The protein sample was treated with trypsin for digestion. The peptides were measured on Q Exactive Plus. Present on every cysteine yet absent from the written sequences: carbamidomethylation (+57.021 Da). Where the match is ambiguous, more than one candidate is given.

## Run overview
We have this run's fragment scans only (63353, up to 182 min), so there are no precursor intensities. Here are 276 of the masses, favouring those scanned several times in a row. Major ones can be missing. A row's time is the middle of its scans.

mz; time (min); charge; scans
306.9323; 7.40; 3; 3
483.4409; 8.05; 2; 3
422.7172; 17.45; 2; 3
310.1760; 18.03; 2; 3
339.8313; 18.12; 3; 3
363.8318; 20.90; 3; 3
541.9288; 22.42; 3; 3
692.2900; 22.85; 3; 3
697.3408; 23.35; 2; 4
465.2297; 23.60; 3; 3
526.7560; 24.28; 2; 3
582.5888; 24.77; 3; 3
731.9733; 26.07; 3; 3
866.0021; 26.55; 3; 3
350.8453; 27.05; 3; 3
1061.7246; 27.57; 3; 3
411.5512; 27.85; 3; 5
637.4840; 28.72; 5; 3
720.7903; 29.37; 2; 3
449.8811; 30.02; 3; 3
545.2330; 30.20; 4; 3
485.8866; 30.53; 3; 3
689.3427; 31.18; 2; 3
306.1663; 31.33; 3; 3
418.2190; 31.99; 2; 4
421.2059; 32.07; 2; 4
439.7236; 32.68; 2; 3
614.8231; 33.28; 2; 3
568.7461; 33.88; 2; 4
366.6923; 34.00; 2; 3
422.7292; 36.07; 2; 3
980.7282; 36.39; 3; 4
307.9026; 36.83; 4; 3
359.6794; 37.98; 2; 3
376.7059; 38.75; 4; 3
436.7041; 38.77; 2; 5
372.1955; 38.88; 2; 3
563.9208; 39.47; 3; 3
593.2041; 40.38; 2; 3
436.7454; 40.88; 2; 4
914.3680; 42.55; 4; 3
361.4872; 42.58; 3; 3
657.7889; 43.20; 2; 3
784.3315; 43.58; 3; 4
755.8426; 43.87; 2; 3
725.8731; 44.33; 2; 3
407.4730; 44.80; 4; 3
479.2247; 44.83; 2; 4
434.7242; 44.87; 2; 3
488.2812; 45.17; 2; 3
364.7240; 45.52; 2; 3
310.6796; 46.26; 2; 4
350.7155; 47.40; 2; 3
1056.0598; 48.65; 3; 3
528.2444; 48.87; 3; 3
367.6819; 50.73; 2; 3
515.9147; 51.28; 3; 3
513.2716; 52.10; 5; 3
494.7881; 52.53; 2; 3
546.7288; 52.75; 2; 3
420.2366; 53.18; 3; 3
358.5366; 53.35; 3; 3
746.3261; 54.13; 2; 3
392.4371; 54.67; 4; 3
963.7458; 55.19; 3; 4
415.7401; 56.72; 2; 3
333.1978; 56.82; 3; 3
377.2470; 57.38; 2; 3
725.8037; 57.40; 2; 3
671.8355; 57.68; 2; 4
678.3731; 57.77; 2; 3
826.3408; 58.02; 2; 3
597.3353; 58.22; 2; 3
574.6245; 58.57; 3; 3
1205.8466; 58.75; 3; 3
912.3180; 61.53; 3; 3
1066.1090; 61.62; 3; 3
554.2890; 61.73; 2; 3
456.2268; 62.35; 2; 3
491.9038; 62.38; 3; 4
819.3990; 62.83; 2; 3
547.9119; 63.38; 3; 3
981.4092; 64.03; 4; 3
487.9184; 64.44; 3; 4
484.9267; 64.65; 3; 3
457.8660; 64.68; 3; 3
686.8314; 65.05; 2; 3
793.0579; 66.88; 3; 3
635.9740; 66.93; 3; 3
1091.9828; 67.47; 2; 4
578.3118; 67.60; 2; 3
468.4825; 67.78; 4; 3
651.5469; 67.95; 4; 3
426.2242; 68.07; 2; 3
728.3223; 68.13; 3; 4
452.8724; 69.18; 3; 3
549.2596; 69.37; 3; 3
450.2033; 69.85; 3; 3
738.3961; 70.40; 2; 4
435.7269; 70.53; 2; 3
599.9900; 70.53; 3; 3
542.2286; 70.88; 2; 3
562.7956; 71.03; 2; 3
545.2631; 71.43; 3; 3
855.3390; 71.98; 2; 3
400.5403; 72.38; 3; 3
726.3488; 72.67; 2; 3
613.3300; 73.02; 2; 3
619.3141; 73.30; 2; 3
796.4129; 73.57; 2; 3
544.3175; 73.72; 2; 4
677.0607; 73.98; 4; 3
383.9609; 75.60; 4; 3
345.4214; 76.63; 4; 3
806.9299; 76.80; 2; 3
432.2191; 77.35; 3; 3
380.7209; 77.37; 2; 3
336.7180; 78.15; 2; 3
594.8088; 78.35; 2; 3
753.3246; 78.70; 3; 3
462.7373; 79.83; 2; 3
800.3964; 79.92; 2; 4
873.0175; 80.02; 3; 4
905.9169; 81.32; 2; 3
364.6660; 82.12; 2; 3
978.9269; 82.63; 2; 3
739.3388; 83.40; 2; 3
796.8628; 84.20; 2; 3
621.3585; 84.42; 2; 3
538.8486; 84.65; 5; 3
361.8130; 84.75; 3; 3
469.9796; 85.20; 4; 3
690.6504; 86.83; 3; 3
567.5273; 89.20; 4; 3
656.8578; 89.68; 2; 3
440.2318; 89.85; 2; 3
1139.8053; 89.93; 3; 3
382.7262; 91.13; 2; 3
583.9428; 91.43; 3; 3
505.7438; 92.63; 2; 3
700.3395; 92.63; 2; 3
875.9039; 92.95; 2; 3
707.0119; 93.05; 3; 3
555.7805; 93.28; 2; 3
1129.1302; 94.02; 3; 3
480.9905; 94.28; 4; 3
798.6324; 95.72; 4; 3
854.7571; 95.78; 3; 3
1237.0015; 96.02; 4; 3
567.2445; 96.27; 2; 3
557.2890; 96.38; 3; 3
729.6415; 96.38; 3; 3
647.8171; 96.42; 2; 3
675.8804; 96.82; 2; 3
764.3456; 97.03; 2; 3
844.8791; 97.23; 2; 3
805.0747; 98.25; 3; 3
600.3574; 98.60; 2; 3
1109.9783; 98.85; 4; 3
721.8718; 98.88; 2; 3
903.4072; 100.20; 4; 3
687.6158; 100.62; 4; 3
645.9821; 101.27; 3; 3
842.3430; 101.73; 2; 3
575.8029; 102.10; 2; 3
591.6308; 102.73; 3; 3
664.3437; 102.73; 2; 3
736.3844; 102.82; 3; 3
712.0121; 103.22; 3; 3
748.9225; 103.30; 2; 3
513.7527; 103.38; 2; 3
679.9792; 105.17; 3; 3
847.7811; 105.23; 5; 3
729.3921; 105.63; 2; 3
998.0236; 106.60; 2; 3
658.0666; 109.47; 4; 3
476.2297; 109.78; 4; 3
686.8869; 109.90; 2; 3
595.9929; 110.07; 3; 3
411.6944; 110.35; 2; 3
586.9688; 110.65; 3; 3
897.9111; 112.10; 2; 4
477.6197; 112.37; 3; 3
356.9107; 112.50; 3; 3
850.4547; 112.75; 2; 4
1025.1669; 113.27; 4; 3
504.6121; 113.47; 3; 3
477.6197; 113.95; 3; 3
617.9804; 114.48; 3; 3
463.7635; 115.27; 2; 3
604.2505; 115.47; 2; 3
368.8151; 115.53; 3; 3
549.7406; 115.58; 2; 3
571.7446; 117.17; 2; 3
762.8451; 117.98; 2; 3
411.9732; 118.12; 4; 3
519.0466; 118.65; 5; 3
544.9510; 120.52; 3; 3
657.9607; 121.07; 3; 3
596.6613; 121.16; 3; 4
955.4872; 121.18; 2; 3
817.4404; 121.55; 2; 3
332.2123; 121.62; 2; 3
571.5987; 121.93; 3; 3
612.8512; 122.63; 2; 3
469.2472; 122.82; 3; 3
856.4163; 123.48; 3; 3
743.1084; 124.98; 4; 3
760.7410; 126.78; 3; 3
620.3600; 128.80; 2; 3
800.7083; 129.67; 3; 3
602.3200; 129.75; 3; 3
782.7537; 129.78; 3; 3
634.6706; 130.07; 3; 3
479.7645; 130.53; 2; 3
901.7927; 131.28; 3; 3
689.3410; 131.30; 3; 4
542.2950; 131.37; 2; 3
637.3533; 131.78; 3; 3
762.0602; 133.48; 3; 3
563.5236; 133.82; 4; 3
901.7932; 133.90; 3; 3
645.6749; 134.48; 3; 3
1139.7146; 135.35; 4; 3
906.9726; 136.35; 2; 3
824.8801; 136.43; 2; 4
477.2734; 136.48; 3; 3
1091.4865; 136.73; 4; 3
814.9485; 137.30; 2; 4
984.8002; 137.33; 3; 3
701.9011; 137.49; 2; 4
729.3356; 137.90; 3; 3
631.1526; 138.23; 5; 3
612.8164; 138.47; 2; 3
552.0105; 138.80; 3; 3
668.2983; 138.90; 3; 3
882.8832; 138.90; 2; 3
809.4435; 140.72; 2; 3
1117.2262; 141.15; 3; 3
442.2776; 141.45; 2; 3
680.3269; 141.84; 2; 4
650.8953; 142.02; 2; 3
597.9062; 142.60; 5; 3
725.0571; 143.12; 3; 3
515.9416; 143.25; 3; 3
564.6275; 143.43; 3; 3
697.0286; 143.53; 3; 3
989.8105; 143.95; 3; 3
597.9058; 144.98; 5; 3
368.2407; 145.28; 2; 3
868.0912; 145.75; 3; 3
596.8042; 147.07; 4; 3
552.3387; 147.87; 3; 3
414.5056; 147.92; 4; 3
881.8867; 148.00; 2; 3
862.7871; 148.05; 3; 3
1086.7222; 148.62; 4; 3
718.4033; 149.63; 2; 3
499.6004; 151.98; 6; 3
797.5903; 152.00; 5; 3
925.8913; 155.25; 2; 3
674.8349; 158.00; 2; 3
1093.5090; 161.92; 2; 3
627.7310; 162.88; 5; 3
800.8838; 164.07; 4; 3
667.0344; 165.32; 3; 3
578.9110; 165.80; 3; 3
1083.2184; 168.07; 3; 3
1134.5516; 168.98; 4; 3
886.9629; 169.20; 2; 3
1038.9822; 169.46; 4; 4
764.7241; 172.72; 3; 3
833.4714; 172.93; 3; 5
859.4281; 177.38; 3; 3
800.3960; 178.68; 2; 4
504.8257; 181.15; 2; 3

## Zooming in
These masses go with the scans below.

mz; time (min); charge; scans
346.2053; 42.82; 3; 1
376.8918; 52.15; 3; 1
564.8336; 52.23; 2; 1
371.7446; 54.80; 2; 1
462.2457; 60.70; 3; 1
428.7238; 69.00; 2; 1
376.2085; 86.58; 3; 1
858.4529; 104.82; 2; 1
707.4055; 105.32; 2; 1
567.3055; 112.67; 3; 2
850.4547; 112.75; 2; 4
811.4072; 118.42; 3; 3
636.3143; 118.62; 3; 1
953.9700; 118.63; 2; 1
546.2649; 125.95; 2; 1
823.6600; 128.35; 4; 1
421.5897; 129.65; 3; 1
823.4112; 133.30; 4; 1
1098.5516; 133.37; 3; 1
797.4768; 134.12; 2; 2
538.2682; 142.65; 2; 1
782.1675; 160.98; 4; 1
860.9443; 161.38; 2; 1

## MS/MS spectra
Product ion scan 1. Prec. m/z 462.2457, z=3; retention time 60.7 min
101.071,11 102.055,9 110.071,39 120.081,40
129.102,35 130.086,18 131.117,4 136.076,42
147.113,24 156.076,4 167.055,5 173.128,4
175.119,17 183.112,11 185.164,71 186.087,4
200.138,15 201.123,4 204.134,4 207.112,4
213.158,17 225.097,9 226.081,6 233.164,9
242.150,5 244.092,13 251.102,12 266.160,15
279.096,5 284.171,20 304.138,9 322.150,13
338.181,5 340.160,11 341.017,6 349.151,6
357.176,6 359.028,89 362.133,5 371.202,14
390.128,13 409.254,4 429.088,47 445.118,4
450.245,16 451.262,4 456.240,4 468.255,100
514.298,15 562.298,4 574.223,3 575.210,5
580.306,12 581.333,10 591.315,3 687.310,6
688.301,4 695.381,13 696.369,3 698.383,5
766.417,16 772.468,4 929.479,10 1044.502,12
Assigned peaks: 101.071 -> immonium Q, 110.071 -> immonium H, 129.102 -> y1-H2O, 130.086 -> y1-NH3, 136.076 -> immonium Y, 147.113 -> y1, 185.164 -> a2, 186.087 -> int. AN, 213.158 -> b2, 225.097 -> int. SH, 242.150 -> int. LQ, 244.092 -> int. QD, 251.102 -> int. DY-CO, 266.160 -> y2-H2O, 279.096 -> int. DY, 284.171 -> y2, 304.138 -> int. PSH-H2O, 322.150 -> int. PSH, 349.151 -> int. YAN, 357.176 -> int. LQD, 371.202 -> y3, 450.245 -> y4-H2O, 456.240 -> b4, 468.255 -> y4, 581.333 -> y5, 695.381 -> y6, 766.417 -> y7, 929.479 -> y8, 1044.502 -> y9
Best hit: VLQDYANIPSHK - almost certain, 99%

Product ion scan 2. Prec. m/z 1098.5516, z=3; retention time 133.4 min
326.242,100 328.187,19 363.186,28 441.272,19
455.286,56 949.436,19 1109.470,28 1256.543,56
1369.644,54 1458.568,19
Assigned peaks: 326.242 -> b3, 363.186 -> y3, 455.286 -> int. LIVE, 949.436 -> y9, 1109.470 -> y10, 1256.543 -> y11
Best hit: VLIVEPEGIKQEHTFNSLFCASDAEISEK selected as M+3 - about even, 60%

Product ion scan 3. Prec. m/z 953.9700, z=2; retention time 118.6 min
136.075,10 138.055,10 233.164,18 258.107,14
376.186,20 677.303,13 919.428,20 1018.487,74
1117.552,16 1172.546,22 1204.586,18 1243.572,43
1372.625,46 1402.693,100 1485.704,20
Assigned peaks: 233.164 -> a2, 376.186 -> b3, 677.303 -> y5, 919.428 -> y7, 1018.487 -> y8, 1117.552 -> y9, 1204.586 -> y10, 1402.693 -> y12
Best hit: FIDEPTSVVLEVCNER - highly likely, 90%

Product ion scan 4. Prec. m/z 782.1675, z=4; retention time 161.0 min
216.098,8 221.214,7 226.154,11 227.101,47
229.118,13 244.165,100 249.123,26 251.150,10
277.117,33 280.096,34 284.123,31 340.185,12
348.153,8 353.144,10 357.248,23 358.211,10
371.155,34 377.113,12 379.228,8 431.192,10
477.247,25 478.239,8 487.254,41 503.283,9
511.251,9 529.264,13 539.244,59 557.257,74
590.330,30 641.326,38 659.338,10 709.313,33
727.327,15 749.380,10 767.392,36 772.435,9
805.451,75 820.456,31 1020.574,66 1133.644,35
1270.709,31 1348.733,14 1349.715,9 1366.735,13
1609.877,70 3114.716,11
Assigned peaks: 226.154 -> y2-H2O, 244.165 -> y2, 284.123 -> int. PEG, 340.185 -> int. IPE, 348.153 -> int. FEA, 357.248 -> y3, 358.211 -> y6-H2O++, 371.155 -> int. PEGS, 477.247 -> int. PEIH, 487.254 -> int. PIFE, 557.257 -> int. PEGSSV, 590.330 -> int. PEIHL, 659.338 -> int. PIFEAT, 727.327 -> b8-H2O, 805.451 -> y14++, 820.456 -> y7, 1020.574 -> y9, 1133.644 -> y10, 1270.709 -> y11, 1609.877 -> y14
Best hit: STPEGSSVPIFEATIPEIHLTVSQFTLPK - highly likely, 90%

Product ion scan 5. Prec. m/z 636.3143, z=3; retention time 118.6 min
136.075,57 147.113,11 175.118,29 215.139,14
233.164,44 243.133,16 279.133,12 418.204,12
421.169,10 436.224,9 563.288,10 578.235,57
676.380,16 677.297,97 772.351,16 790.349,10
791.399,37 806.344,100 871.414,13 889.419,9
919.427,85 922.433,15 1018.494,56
Same neutral mass as scan 3, in a different charge state and at about the same time. Shared peaks include scan 3's y5, y7 and y8.
Assigned peaks: 175.118 -> y1, 215.139 -> int. LE-CO, 233.164 -> a2, 243.133 -> int. LE, 418.204 -> y3, 578.235 -> y4, 677.297 -> y5, 772.351 -> b7-H2O, 790.349 -> b7, 806.344 -> y6, 871.414 -> b8-H2O, 889.419 -> b8, 919.427 -> y7, 1018.494 -> y8
Best hit: FIDEPTSVVLEVCNER - almost certain, 99%

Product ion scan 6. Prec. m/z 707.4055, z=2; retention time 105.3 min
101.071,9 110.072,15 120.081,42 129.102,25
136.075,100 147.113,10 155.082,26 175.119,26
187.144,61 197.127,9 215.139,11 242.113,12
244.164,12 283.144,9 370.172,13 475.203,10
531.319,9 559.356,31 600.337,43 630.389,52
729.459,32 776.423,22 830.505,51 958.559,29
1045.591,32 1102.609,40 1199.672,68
Assigned peaks: 155.082 -> int. PG, 175.119 -> y1, 187.144 -> a2, 197.127 -> b2-H2O, 215.139 -> b2, 242.113 -> int. PGS, 370.172 -> int. PGSGA, 559.356 -> y5, 600.337 -> y13++, 630.389 -> y6, 729.459 -> y7, 830.505 -> y8, 958.559 -> y10, 1045.591 -> y11, 1102.609 -> y12, 1199.672 -> y13
Best hit: TLPGSGATVAGTLLR - almost certain, 99%

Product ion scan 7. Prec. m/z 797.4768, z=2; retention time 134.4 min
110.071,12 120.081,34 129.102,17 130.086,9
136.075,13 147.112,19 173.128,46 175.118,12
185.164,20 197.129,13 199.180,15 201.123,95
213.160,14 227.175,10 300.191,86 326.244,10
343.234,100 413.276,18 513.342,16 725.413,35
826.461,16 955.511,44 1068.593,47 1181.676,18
Assigned peaks: 129.102 -> y1-H2O, 130.086 -> y1-NH3, 147.112 -> y1, 173.128 -> a2, 185.164 -> int. VI-CO, 197.129 -> int. PV, 199.180 -> int. IL-CO, 201.123 -> b2, 213.160 -> int. VI, 227.175 -> int. IL, 300.191 -> b3, 326.244 -> int. VIL, 343.234 -> y3, 413.276 -> b4, 513.342 -> y5, 725.413 -> y7, 826.461 -> y8, 955.511 -> y9, 1068.593 -> y10, 1181.676 -> y11
Best hit: TVVILIETPDGIPVK - almost certain, 99%

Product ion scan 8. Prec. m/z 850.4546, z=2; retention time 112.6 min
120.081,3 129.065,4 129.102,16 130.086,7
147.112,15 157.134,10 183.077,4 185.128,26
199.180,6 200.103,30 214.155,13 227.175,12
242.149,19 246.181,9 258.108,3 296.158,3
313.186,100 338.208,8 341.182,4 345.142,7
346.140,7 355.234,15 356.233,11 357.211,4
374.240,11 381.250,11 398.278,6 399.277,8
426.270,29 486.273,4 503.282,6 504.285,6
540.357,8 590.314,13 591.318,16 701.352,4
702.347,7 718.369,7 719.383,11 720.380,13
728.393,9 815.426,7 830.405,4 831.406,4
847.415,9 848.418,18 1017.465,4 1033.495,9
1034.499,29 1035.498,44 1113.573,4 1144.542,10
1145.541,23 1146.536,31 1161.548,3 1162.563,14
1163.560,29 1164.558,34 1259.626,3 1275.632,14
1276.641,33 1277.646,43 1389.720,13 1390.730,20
Assigned peaks: 129.102 -> y1-H2O, 130.086 -> y1-NH3, 147.112 -> y1, 157.134 -> a2, 185.128 -> b2, 246.181 -> y2, 296.158 -> b3-NH3, 313.186 -> b3, 345.142 -> int. EQS, 355.234 -> int. QLL, 357.211 -> y3-NH3, 374.240 -> y3, 398.278 -> a4, 426.270 -> b4, 503.282 -> y4, 590.314 -> y5, 701.352 -> y6-NH3, 718.369 -> y6, 847.415 -> y7, 1033.495 -> y8, 1161.548 -> y9
Best hit: IAQLLQWEQSEQVK - almost certain, 99%

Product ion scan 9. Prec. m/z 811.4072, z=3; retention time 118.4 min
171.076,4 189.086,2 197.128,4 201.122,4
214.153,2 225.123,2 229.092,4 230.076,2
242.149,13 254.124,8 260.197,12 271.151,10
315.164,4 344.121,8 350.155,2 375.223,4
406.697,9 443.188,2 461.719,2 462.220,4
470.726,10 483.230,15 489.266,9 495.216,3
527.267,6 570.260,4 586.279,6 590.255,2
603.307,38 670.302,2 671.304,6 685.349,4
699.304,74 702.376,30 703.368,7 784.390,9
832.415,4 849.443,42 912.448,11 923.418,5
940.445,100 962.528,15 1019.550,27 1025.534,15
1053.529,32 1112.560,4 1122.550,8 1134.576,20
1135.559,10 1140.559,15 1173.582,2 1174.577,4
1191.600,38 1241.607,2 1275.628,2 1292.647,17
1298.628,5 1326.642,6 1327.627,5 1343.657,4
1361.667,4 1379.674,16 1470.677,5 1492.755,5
Assigned peaks: none made
Best hit: no peptide assigned

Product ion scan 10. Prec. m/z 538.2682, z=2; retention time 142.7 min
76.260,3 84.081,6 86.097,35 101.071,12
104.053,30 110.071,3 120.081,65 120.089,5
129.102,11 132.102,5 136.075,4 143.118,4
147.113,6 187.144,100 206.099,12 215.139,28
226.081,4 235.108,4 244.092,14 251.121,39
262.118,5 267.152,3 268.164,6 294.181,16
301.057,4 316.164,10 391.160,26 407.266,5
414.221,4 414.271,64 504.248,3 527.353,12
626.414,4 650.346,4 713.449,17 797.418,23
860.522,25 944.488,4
Assigned peaks: 84.081 -> immonium K-NH3, 86.097 -> immonium L/I, 104.053 -> immonium M, 120.081 -> immonium F, 129.102 -> y1-H2O, 147.113 -> y1, 251.121 -> a2, 294.181 -> y2, 391.160 -> int. FNE, 407.266 -> y3, 504.248 -> int. FNEI, 650.346 -> y5, 797.418 -> y6, 944.488 -> y7
Best hit: MFFNEIFK - almost certain, 99%

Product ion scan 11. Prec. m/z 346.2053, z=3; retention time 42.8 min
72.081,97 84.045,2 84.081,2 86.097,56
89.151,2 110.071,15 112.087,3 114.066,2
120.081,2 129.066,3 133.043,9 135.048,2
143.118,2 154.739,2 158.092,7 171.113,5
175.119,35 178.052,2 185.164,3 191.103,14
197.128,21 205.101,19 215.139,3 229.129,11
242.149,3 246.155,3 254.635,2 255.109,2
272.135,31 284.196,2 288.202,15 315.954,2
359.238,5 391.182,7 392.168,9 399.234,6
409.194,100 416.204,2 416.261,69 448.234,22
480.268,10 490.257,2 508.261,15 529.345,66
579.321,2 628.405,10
Assigned peaks: 72.081 -> immonium V, 86.097 -> immonium L/I, 110.071 -> immonium H, 112.087 -> immonium R-NH3, 143.118 -> int. LG-CO, 158.092 -> y1-NH3, 171.113 -> int. LG, 175.119 -> y1, 205.101 -> b3++, 229.129 -> y2-NH3, 242.149 -> int. GLA, 246.155 -> y2, 254.635 -> b4++, 255.109 -> b2-NH3, 272.135 -> b2, 284.196 -> int. LGL, 359.238 -> y3, 391.182 -> b3-H2O, 392.168 -> b3-NH3, 399.234 -> y4-NH3, 409.194 -> b3, 416.261 -> y4, 480.268 -> a4, 508.261 -> b4, 529.345 -> y5
Best hit: RDHVLGLAR - almost certain, 99%

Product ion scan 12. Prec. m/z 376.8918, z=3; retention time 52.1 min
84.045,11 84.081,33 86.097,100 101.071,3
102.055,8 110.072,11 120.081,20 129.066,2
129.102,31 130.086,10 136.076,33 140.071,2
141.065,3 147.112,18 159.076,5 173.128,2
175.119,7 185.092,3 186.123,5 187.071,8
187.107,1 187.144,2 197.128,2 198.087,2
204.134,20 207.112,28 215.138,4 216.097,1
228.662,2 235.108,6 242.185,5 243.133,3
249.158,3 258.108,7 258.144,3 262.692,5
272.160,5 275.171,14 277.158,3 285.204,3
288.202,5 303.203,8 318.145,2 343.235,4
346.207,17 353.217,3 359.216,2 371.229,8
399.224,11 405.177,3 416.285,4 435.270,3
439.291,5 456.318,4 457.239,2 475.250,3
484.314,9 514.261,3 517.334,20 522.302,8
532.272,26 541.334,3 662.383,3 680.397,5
Assigned peaks: 84.045 -> immonium E-H2O, 84.081 -> immonium K-NH3, 86.097 -> immonium L/I, 101.071 -> int. AG-CO, 102.055 -> immonium E, 129.066 -> int. AG, 129.102 -> y1-H2O, 130.086 -> y1-NH3, 147.112 -> y1, 159.076 -> int. GE-CO, 186.123 -> y2-H2O, 187.071 -> int. GE, 187.107 -> y2-NH3, 204.134 -> y2, 215.138 -> int. EL-CO, 242.185 -> b2, 243.133 -> int. EL, 258.108 -> int. GEA, 258.144 -> y3-NH3, 275.171 -> y3, 343.235 -> a3, 346.207 -> y4, 353.217 -> b3-H2O, 371.229 -> b3, 456.318 -> a4, 457.239 -> y5-H2O, 475.250 -> y5, 484.314 -> b4, 514.261 -> y6-H2O, 532.272 -> y6
Best hit: LKELIGEAAGK - almost certain, 99%

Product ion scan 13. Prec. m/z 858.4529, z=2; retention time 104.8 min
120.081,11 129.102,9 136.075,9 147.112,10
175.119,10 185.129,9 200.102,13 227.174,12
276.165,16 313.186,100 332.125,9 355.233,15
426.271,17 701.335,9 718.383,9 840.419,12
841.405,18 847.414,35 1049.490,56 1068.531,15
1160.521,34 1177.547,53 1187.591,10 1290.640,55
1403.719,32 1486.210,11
Against scan 8, the neutral mass is about 16.00 Da heavier. The peaks in common include scan 8's b2, b3, b4, y1, y6 and y7. Moved by the same mass: that scan's y8 to 1049.490, y9 to 1177.547.
Assigned peaks: 129.102 -> y1-H2O, 147.112 -> y1, 185.129 -> b2, 200.102 -> int. AQ, 227.174 -> int. LL, 313.186 -> b3, 332.125 -> int. W[Oxidation]E, 355.233 -> int. QLL, 426.271 -> b4, 701.335 -> y6-NH3, 718.383 -> y6, 847.414 -> y7, 1049.490 -> y8, 1160.521 -> y9-NH3, 1177.547 -> y9, 1290.640 -> y10, 1403.719 -> y11
Best hit: IAQLLQW[Oxidation]EQSEQVK - highly likely, 90%

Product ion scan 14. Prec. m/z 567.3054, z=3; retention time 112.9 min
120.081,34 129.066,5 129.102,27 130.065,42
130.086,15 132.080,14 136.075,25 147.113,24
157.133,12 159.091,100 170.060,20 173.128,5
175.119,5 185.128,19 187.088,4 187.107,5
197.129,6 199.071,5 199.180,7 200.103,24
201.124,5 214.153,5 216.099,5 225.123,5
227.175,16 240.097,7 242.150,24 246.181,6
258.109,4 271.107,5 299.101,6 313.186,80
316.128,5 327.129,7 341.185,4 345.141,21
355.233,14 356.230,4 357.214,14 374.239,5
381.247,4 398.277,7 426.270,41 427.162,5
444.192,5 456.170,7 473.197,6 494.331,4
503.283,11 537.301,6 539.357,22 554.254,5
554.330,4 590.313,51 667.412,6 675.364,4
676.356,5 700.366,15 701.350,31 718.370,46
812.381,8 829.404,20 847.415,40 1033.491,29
Same neutral mass as scan 8, in a different charge state and at about the same time. The peaks in common include scan 8's y1, y2, y3, y4, y5, y6, y7 and y8.
Assigned peaks: 129.102 -> y1-H2O, 130.086 -> y1-NH3, 147.113 -> y1, 157.133 -> a2, 159.091 -> immonium W, 185.128 -> b2, 199.180 -> int. LL-CO, 200.103 -> int. AQ, 214.153 -> int. QL-CO, 216.099 -> int. QS, 227.175 -> int. LL, 240.097 -> int. EQ-H2O, 242.150 -> int. QL, 246.181 -> y2, 258.109 -> int. EQ, 313.186 -> b3, 316.128 -> int. WE, 327.129 -> int. EQS-H2O, 345.141 -> int. EQS, 355.233 -> int. QLL, 356.230 -> y3-H2O, 357.214 -> y3-NH3, 374.239 -> y3, 398.277 -> a4, 426.270 -> b4, 473.197 -> int. QSEQ, 503.283 -> y4, 539.357 -> b5, 590.313 -> y5, 667.412 -> b6, 700.366 -> y6-H2O, 701.350 -> y6-NH3, 718.370 -> y6, 829.404 -> y7-H2O, 847.415 -> y7, 1033.491 -> y8
Best hit: IAQLLQWEQSEQVK - almost certain, 99%

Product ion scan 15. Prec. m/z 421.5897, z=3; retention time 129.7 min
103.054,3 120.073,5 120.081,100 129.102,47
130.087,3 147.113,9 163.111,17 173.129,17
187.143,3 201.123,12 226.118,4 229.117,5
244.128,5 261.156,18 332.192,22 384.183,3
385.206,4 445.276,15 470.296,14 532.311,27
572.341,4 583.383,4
Assigned peaks: 120.081 -> immonium F, 129.102 -> y1-H2O, 130.087 -> y1-NH3, 147.113 -> y1, 173.129 -> int. SL-CO, 201.123 -> int. SL, 229.117 -> int. LD, 244.128 -> y2-NH3, 261.156 -> y2, 332.192 -> y3, 445.276 -> y4, 470.296 -> b4, 532.311 -> y5, 583.383 -> b5
Best hit: LKLDIFSLANK selected as M+1 - almost certain, 99%

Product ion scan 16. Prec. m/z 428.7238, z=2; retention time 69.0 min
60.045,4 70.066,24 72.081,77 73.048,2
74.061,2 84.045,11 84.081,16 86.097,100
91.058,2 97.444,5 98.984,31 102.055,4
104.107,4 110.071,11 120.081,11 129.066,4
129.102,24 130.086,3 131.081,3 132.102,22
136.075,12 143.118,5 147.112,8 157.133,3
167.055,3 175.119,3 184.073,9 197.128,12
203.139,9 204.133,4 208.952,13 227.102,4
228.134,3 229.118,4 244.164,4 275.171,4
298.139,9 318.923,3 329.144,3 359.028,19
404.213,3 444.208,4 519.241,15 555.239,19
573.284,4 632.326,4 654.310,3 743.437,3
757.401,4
Assigned peaks: 84.045 -> a1, 84.081 -> immonium K-NH3, 86.097 -> immonium L/I, 102.055 -> immonium E, 129.102 -> y1-H2O, 130.086 -> y1-NH3, 147.112 -> y1, 197.128 -> a2, 204.133 -> y2, 275.171 -> y3, 404.213 -> y4, 519.241 -> y5, 632.326 -> y6
Best hit: [Gln->pyro-Glu]-QILDEAGK - highly likely, 95%

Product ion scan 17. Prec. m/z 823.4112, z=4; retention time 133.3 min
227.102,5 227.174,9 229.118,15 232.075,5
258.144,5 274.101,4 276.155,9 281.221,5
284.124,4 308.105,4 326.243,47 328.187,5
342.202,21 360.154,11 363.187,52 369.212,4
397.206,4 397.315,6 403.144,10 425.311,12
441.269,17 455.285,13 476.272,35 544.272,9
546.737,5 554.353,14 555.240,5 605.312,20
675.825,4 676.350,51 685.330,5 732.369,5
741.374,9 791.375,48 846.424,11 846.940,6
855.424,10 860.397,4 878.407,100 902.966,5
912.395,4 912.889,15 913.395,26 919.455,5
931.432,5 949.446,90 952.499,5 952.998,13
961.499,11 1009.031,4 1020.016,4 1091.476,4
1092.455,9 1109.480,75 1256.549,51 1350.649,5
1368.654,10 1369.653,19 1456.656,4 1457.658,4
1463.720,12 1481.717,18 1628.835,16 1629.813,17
Assigned peaks: 227.102 -> int. EP, 227.174 -> int. LI, 229.118 -> int. VE, 232.075 -> int. CA, 258.144 -> y2-H2O, 274.101 -> int. ASD, 276.155 -> y2, 284.124 -> int. PEG, 308.105 -> int. FC, 326.243 -> b3, 342.202 -> int. IVE, 363.187 -> y3, 397.206 -> int. PEGI, 397.315 -> a4, 403.144 -> int. SDAE, 425.311 -> b4, 455.285 -> int. LIVE, 476.272 -> y4, 554.353 -> b5, 555.240 -> y10++, 605.312 -> y5, 676.350 -> y6, 791.375 -> y7, 860.397 -> y8-H2O, 878.407 -> y8, 931.432 -> y9-H2O, 949.446 -> y9, 952.499 -> b17-H2O++, 952.998 -> b17-NH3++, 961.499 -> b17++, 1009.031 -> b18-H2O++, 1092.455 -> y10-NH3, 1109.480 -> y10, 1256.549 -> y11, 1456.656 -> y13, 1457.658 -> y13 isotope
Best hit: VLIVEPEGIKQEHTFNSLFCASDAEISEK - almost certain, 99%

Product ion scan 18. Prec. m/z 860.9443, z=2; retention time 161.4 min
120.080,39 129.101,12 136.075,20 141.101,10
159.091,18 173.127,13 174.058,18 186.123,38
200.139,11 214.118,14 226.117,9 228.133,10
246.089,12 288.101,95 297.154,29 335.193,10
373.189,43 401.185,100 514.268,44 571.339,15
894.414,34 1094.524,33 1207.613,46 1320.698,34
Assigned peaks: 129.101 -> y1-H2O, 174.058 -> b1, 200.139 -> int. NI-CO, 228.133 -> int. NI, 288.101 -> b2, 335.193 -> y3, 373.189 -> a3, 401.185 -> b3, 514.268 -> b4, 894.414 -> y8, 1094.524 -> y10, 1207.613 -> y11, 1320.698 -> y12
Best hit: [Acetyl]-MNIILSIDQSTQSTK - almost certain, 99%

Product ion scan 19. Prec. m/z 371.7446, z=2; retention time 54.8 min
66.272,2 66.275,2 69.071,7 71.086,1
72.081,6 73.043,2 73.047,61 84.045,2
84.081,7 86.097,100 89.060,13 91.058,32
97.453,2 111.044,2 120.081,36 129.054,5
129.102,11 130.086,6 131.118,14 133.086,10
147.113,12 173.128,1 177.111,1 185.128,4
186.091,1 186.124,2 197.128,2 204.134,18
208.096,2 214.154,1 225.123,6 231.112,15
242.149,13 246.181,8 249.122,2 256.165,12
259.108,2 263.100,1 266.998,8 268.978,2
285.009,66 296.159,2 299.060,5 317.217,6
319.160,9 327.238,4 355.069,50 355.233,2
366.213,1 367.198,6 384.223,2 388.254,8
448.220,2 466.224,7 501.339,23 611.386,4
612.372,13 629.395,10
Assigned peaks: 72.081 -> immonium V, 84.045 -> immonium Q-NH3, 84.081 -> immonium K-NH3, 86.097 -> immonium L/I, 129.102 -> y1-H2O, 130.086 -> y1-NH3, 147.113 -> y1, 214.154 -> a2, 225.123 -> b2-NH3, 242.149 -> b2, 246.181 -> y2, 256.165 -> int. LAA, 317.217 -> y3, 327.238 -> a3, 355.233 -> b3, 384.223 -> int. QLAA, 388.254 -> y4, 501.339 -> y5, 612.372 -> y6-NH3, 629.395 -> y6
Best hit: IQLAAVK - almost certain, 99%

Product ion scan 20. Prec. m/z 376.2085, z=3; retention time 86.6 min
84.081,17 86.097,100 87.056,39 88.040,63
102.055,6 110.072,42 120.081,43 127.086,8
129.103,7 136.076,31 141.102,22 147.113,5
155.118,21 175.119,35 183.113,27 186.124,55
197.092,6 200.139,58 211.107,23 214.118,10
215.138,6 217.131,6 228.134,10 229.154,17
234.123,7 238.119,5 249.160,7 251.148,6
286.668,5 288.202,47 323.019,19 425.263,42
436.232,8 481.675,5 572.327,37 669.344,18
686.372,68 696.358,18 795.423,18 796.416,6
Assigned peaks: 86.097 -> immonium L/I, 87.056 -> a1, 110.072 -> immonium H, 120.081 -> immonium F, 175.119 -> y1, 186.124 -> int. NV-CO, 200.139 -> a2, 211.107 -> b2-NH3, 214.118 -> int. NV, 228.134 -> b2, 251.148 -> int. HL, 286.668 -> y4++, 288.202 -> y2, 425.263 -> y3, 572.327 -> y4, 669.344 -> y5-NH3, 686.372 -> y5
Best hit: NLNVNFHLR - almost certain, 99%

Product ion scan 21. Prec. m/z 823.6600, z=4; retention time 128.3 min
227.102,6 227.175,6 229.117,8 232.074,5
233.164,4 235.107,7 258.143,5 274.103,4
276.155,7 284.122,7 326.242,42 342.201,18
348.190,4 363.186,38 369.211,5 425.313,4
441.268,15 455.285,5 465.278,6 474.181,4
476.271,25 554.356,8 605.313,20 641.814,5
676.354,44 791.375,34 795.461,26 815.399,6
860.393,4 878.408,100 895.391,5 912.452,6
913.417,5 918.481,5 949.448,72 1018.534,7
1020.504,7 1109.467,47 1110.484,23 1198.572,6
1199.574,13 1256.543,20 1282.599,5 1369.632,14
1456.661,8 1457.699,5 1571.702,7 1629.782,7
Relative to scan 17, the neutral mass is about 1.00 Da heavier. Shared peaks include scan 17's y5, y6, y7, y8, y9, y10, y11 and y13.
Assigned peaks: 227.102 -> int. EP, 227.175 -> int. LI, 229.117 -> int. VE, 232.074 -> int. CA, 258.143 -> y2-H2O, 274.103 -> int. ASD, 276.155 -> y2, 284.122 -> int. PEG, 326.242 -> b3, 342.201 -> int. IVE, 348.190 -> int. SLF, 363.186 -> y3, 425.313 -> b4, 455.285 -> int. LIVE, 476.271 -> y4, 554.356 -> b5, 605.313 -> y5, 676.354 -> y6, 791.375 -> y7, 860.393 -> y8-H2O, 878.408 -> y8, 913.417 -> y24+++, 918.481 -> b16++, 949.448 -> y9, 1018.534 -> b18++, 1109.467 -> y10, 1256.543 -> y11, 1369.632 -> y12, 1456.661 -> y13, 1571.702 -> y14
Best hit: VLIVEPEGIKQEHTFN[Deamidated]SLFCASDAEISEK - about even, 60%; VLIVEPEGIKQ[Deamidated]EHTFNSLFCASDAEISEK - less likely, 25%

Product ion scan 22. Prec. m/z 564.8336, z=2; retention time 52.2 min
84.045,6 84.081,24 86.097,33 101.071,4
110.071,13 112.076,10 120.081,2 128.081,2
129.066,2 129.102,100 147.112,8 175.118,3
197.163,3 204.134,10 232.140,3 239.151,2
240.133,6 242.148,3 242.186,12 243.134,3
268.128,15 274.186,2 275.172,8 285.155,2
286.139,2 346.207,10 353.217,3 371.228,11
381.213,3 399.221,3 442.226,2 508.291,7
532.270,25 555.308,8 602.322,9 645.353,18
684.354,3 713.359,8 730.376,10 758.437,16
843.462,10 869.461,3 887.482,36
Same neutral mass as scan 12, in a different charge state and at about the same time. The peaks in common include scan 12's b2, b3, y1, y2, y3, y4 and y6.
Assigned peaks: 84.045 -> immonium E-H2O, 84.081 -> immonium K-NH3, 86.097 -> immonium L/I, 101.071 -> int. AG-CO, 129.066 -> int. AG, 129.102 -> y1-H2O, 147.112 -> y1, 204.134 -> y2, 242.186 -> b2, 243.134 -> int. EL, 275.172 -> y3, 346.207 -> y4, 353.217 -> b3-H2O, 371.228 -> b3, 508.291 -> y10++, 532.270 -> y6, 645.353 -> y7, 758.437 -> y8, 869.461 -> y9-H2O, 887.482 -> y9
Best hit: LKELIGEAAGK - almost certain, 99%

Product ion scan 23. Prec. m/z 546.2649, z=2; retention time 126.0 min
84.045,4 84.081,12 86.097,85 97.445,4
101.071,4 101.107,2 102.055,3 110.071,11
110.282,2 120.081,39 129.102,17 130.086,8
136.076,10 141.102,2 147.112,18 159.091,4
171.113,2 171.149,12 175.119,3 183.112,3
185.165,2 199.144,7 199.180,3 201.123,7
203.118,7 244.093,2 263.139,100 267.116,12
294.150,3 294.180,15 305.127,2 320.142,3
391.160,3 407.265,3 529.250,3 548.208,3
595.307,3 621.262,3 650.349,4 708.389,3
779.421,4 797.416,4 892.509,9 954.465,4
Relative to scan 10, this peptide measures about 15.99 Da heavier. Recurring here: that scan's y1, y2, y3, y5 and y6.
Assigned peaks: 84.045 -> immonium E-H2O, 84.081 -> immonium K-NH3, 86.097 -> immonium L/I, 101.107 -> immonium K, 102.055 -> immonium E, 120.081 -> immonium F, 129.102 -> y1-H2O, 130.086 -> y1-NH3, 147.112 -> y1, 244.093 -> int. NE, 267.116 -> a2, 294.180 -> y2, 391.160 -> int. FNE, 407.265 -> y3, 621.262 -> b5-CH4SO, 650.349 -> y5, 797.416 -> y6
Best hit: M[Oxidation]FFNEIFK - almost certain, 99%

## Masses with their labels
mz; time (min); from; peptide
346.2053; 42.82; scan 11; RDHVLGLAR
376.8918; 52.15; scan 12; LKELIGEAAGK
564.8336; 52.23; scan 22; LKELIGEAAGK
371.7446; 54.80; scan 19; IQLAAVK
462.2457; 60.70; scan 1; VLQDYANIPSHK
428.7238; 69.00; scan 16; [Gln->pyro-Glu]-QILDEAGK
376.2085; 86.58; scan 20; NLNVNFHLR
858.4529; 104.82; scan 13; IAQLLQW[Oxidation]EQSEQVK
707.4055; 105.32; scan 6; TLPGSGATVAGTLLR
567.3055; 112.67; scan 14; IAQLLQWEQSEQVK
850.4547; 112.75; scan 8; IAQLLQWEQSEQVK
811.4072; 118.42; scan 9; not assigned
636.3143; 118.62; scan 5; FIDEPTSVVLEVCNER
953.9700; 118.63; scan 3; FIDEPTSVVLEVCNER
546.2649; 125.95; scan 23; M[Oxidation]FFNEIFK
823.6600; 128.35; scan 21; VLIVEPEGIKQEHTFN[Deamidated]SLFCASDAEISEK (site uncertain)
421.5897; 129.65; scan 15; LKLDIFSLANK selected as M+1
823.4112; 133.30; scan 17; VLIVEPEGIKQEHTFNSLFCASDAEISEK
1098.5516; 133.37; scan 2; VLIVEPEGIKQEHTFNSLFCASDAEISEK selected as M+3 (uncertain)
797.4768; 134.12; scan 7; TVVILIETPDGIPVK
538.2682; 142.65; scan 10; MFFNEIFK
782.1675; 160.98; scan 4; STPEGSSVPIFEATIPEIHLTVSQFTLPK
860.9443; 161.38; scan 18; [Acetyl]-MNIILSIDQSTQSTK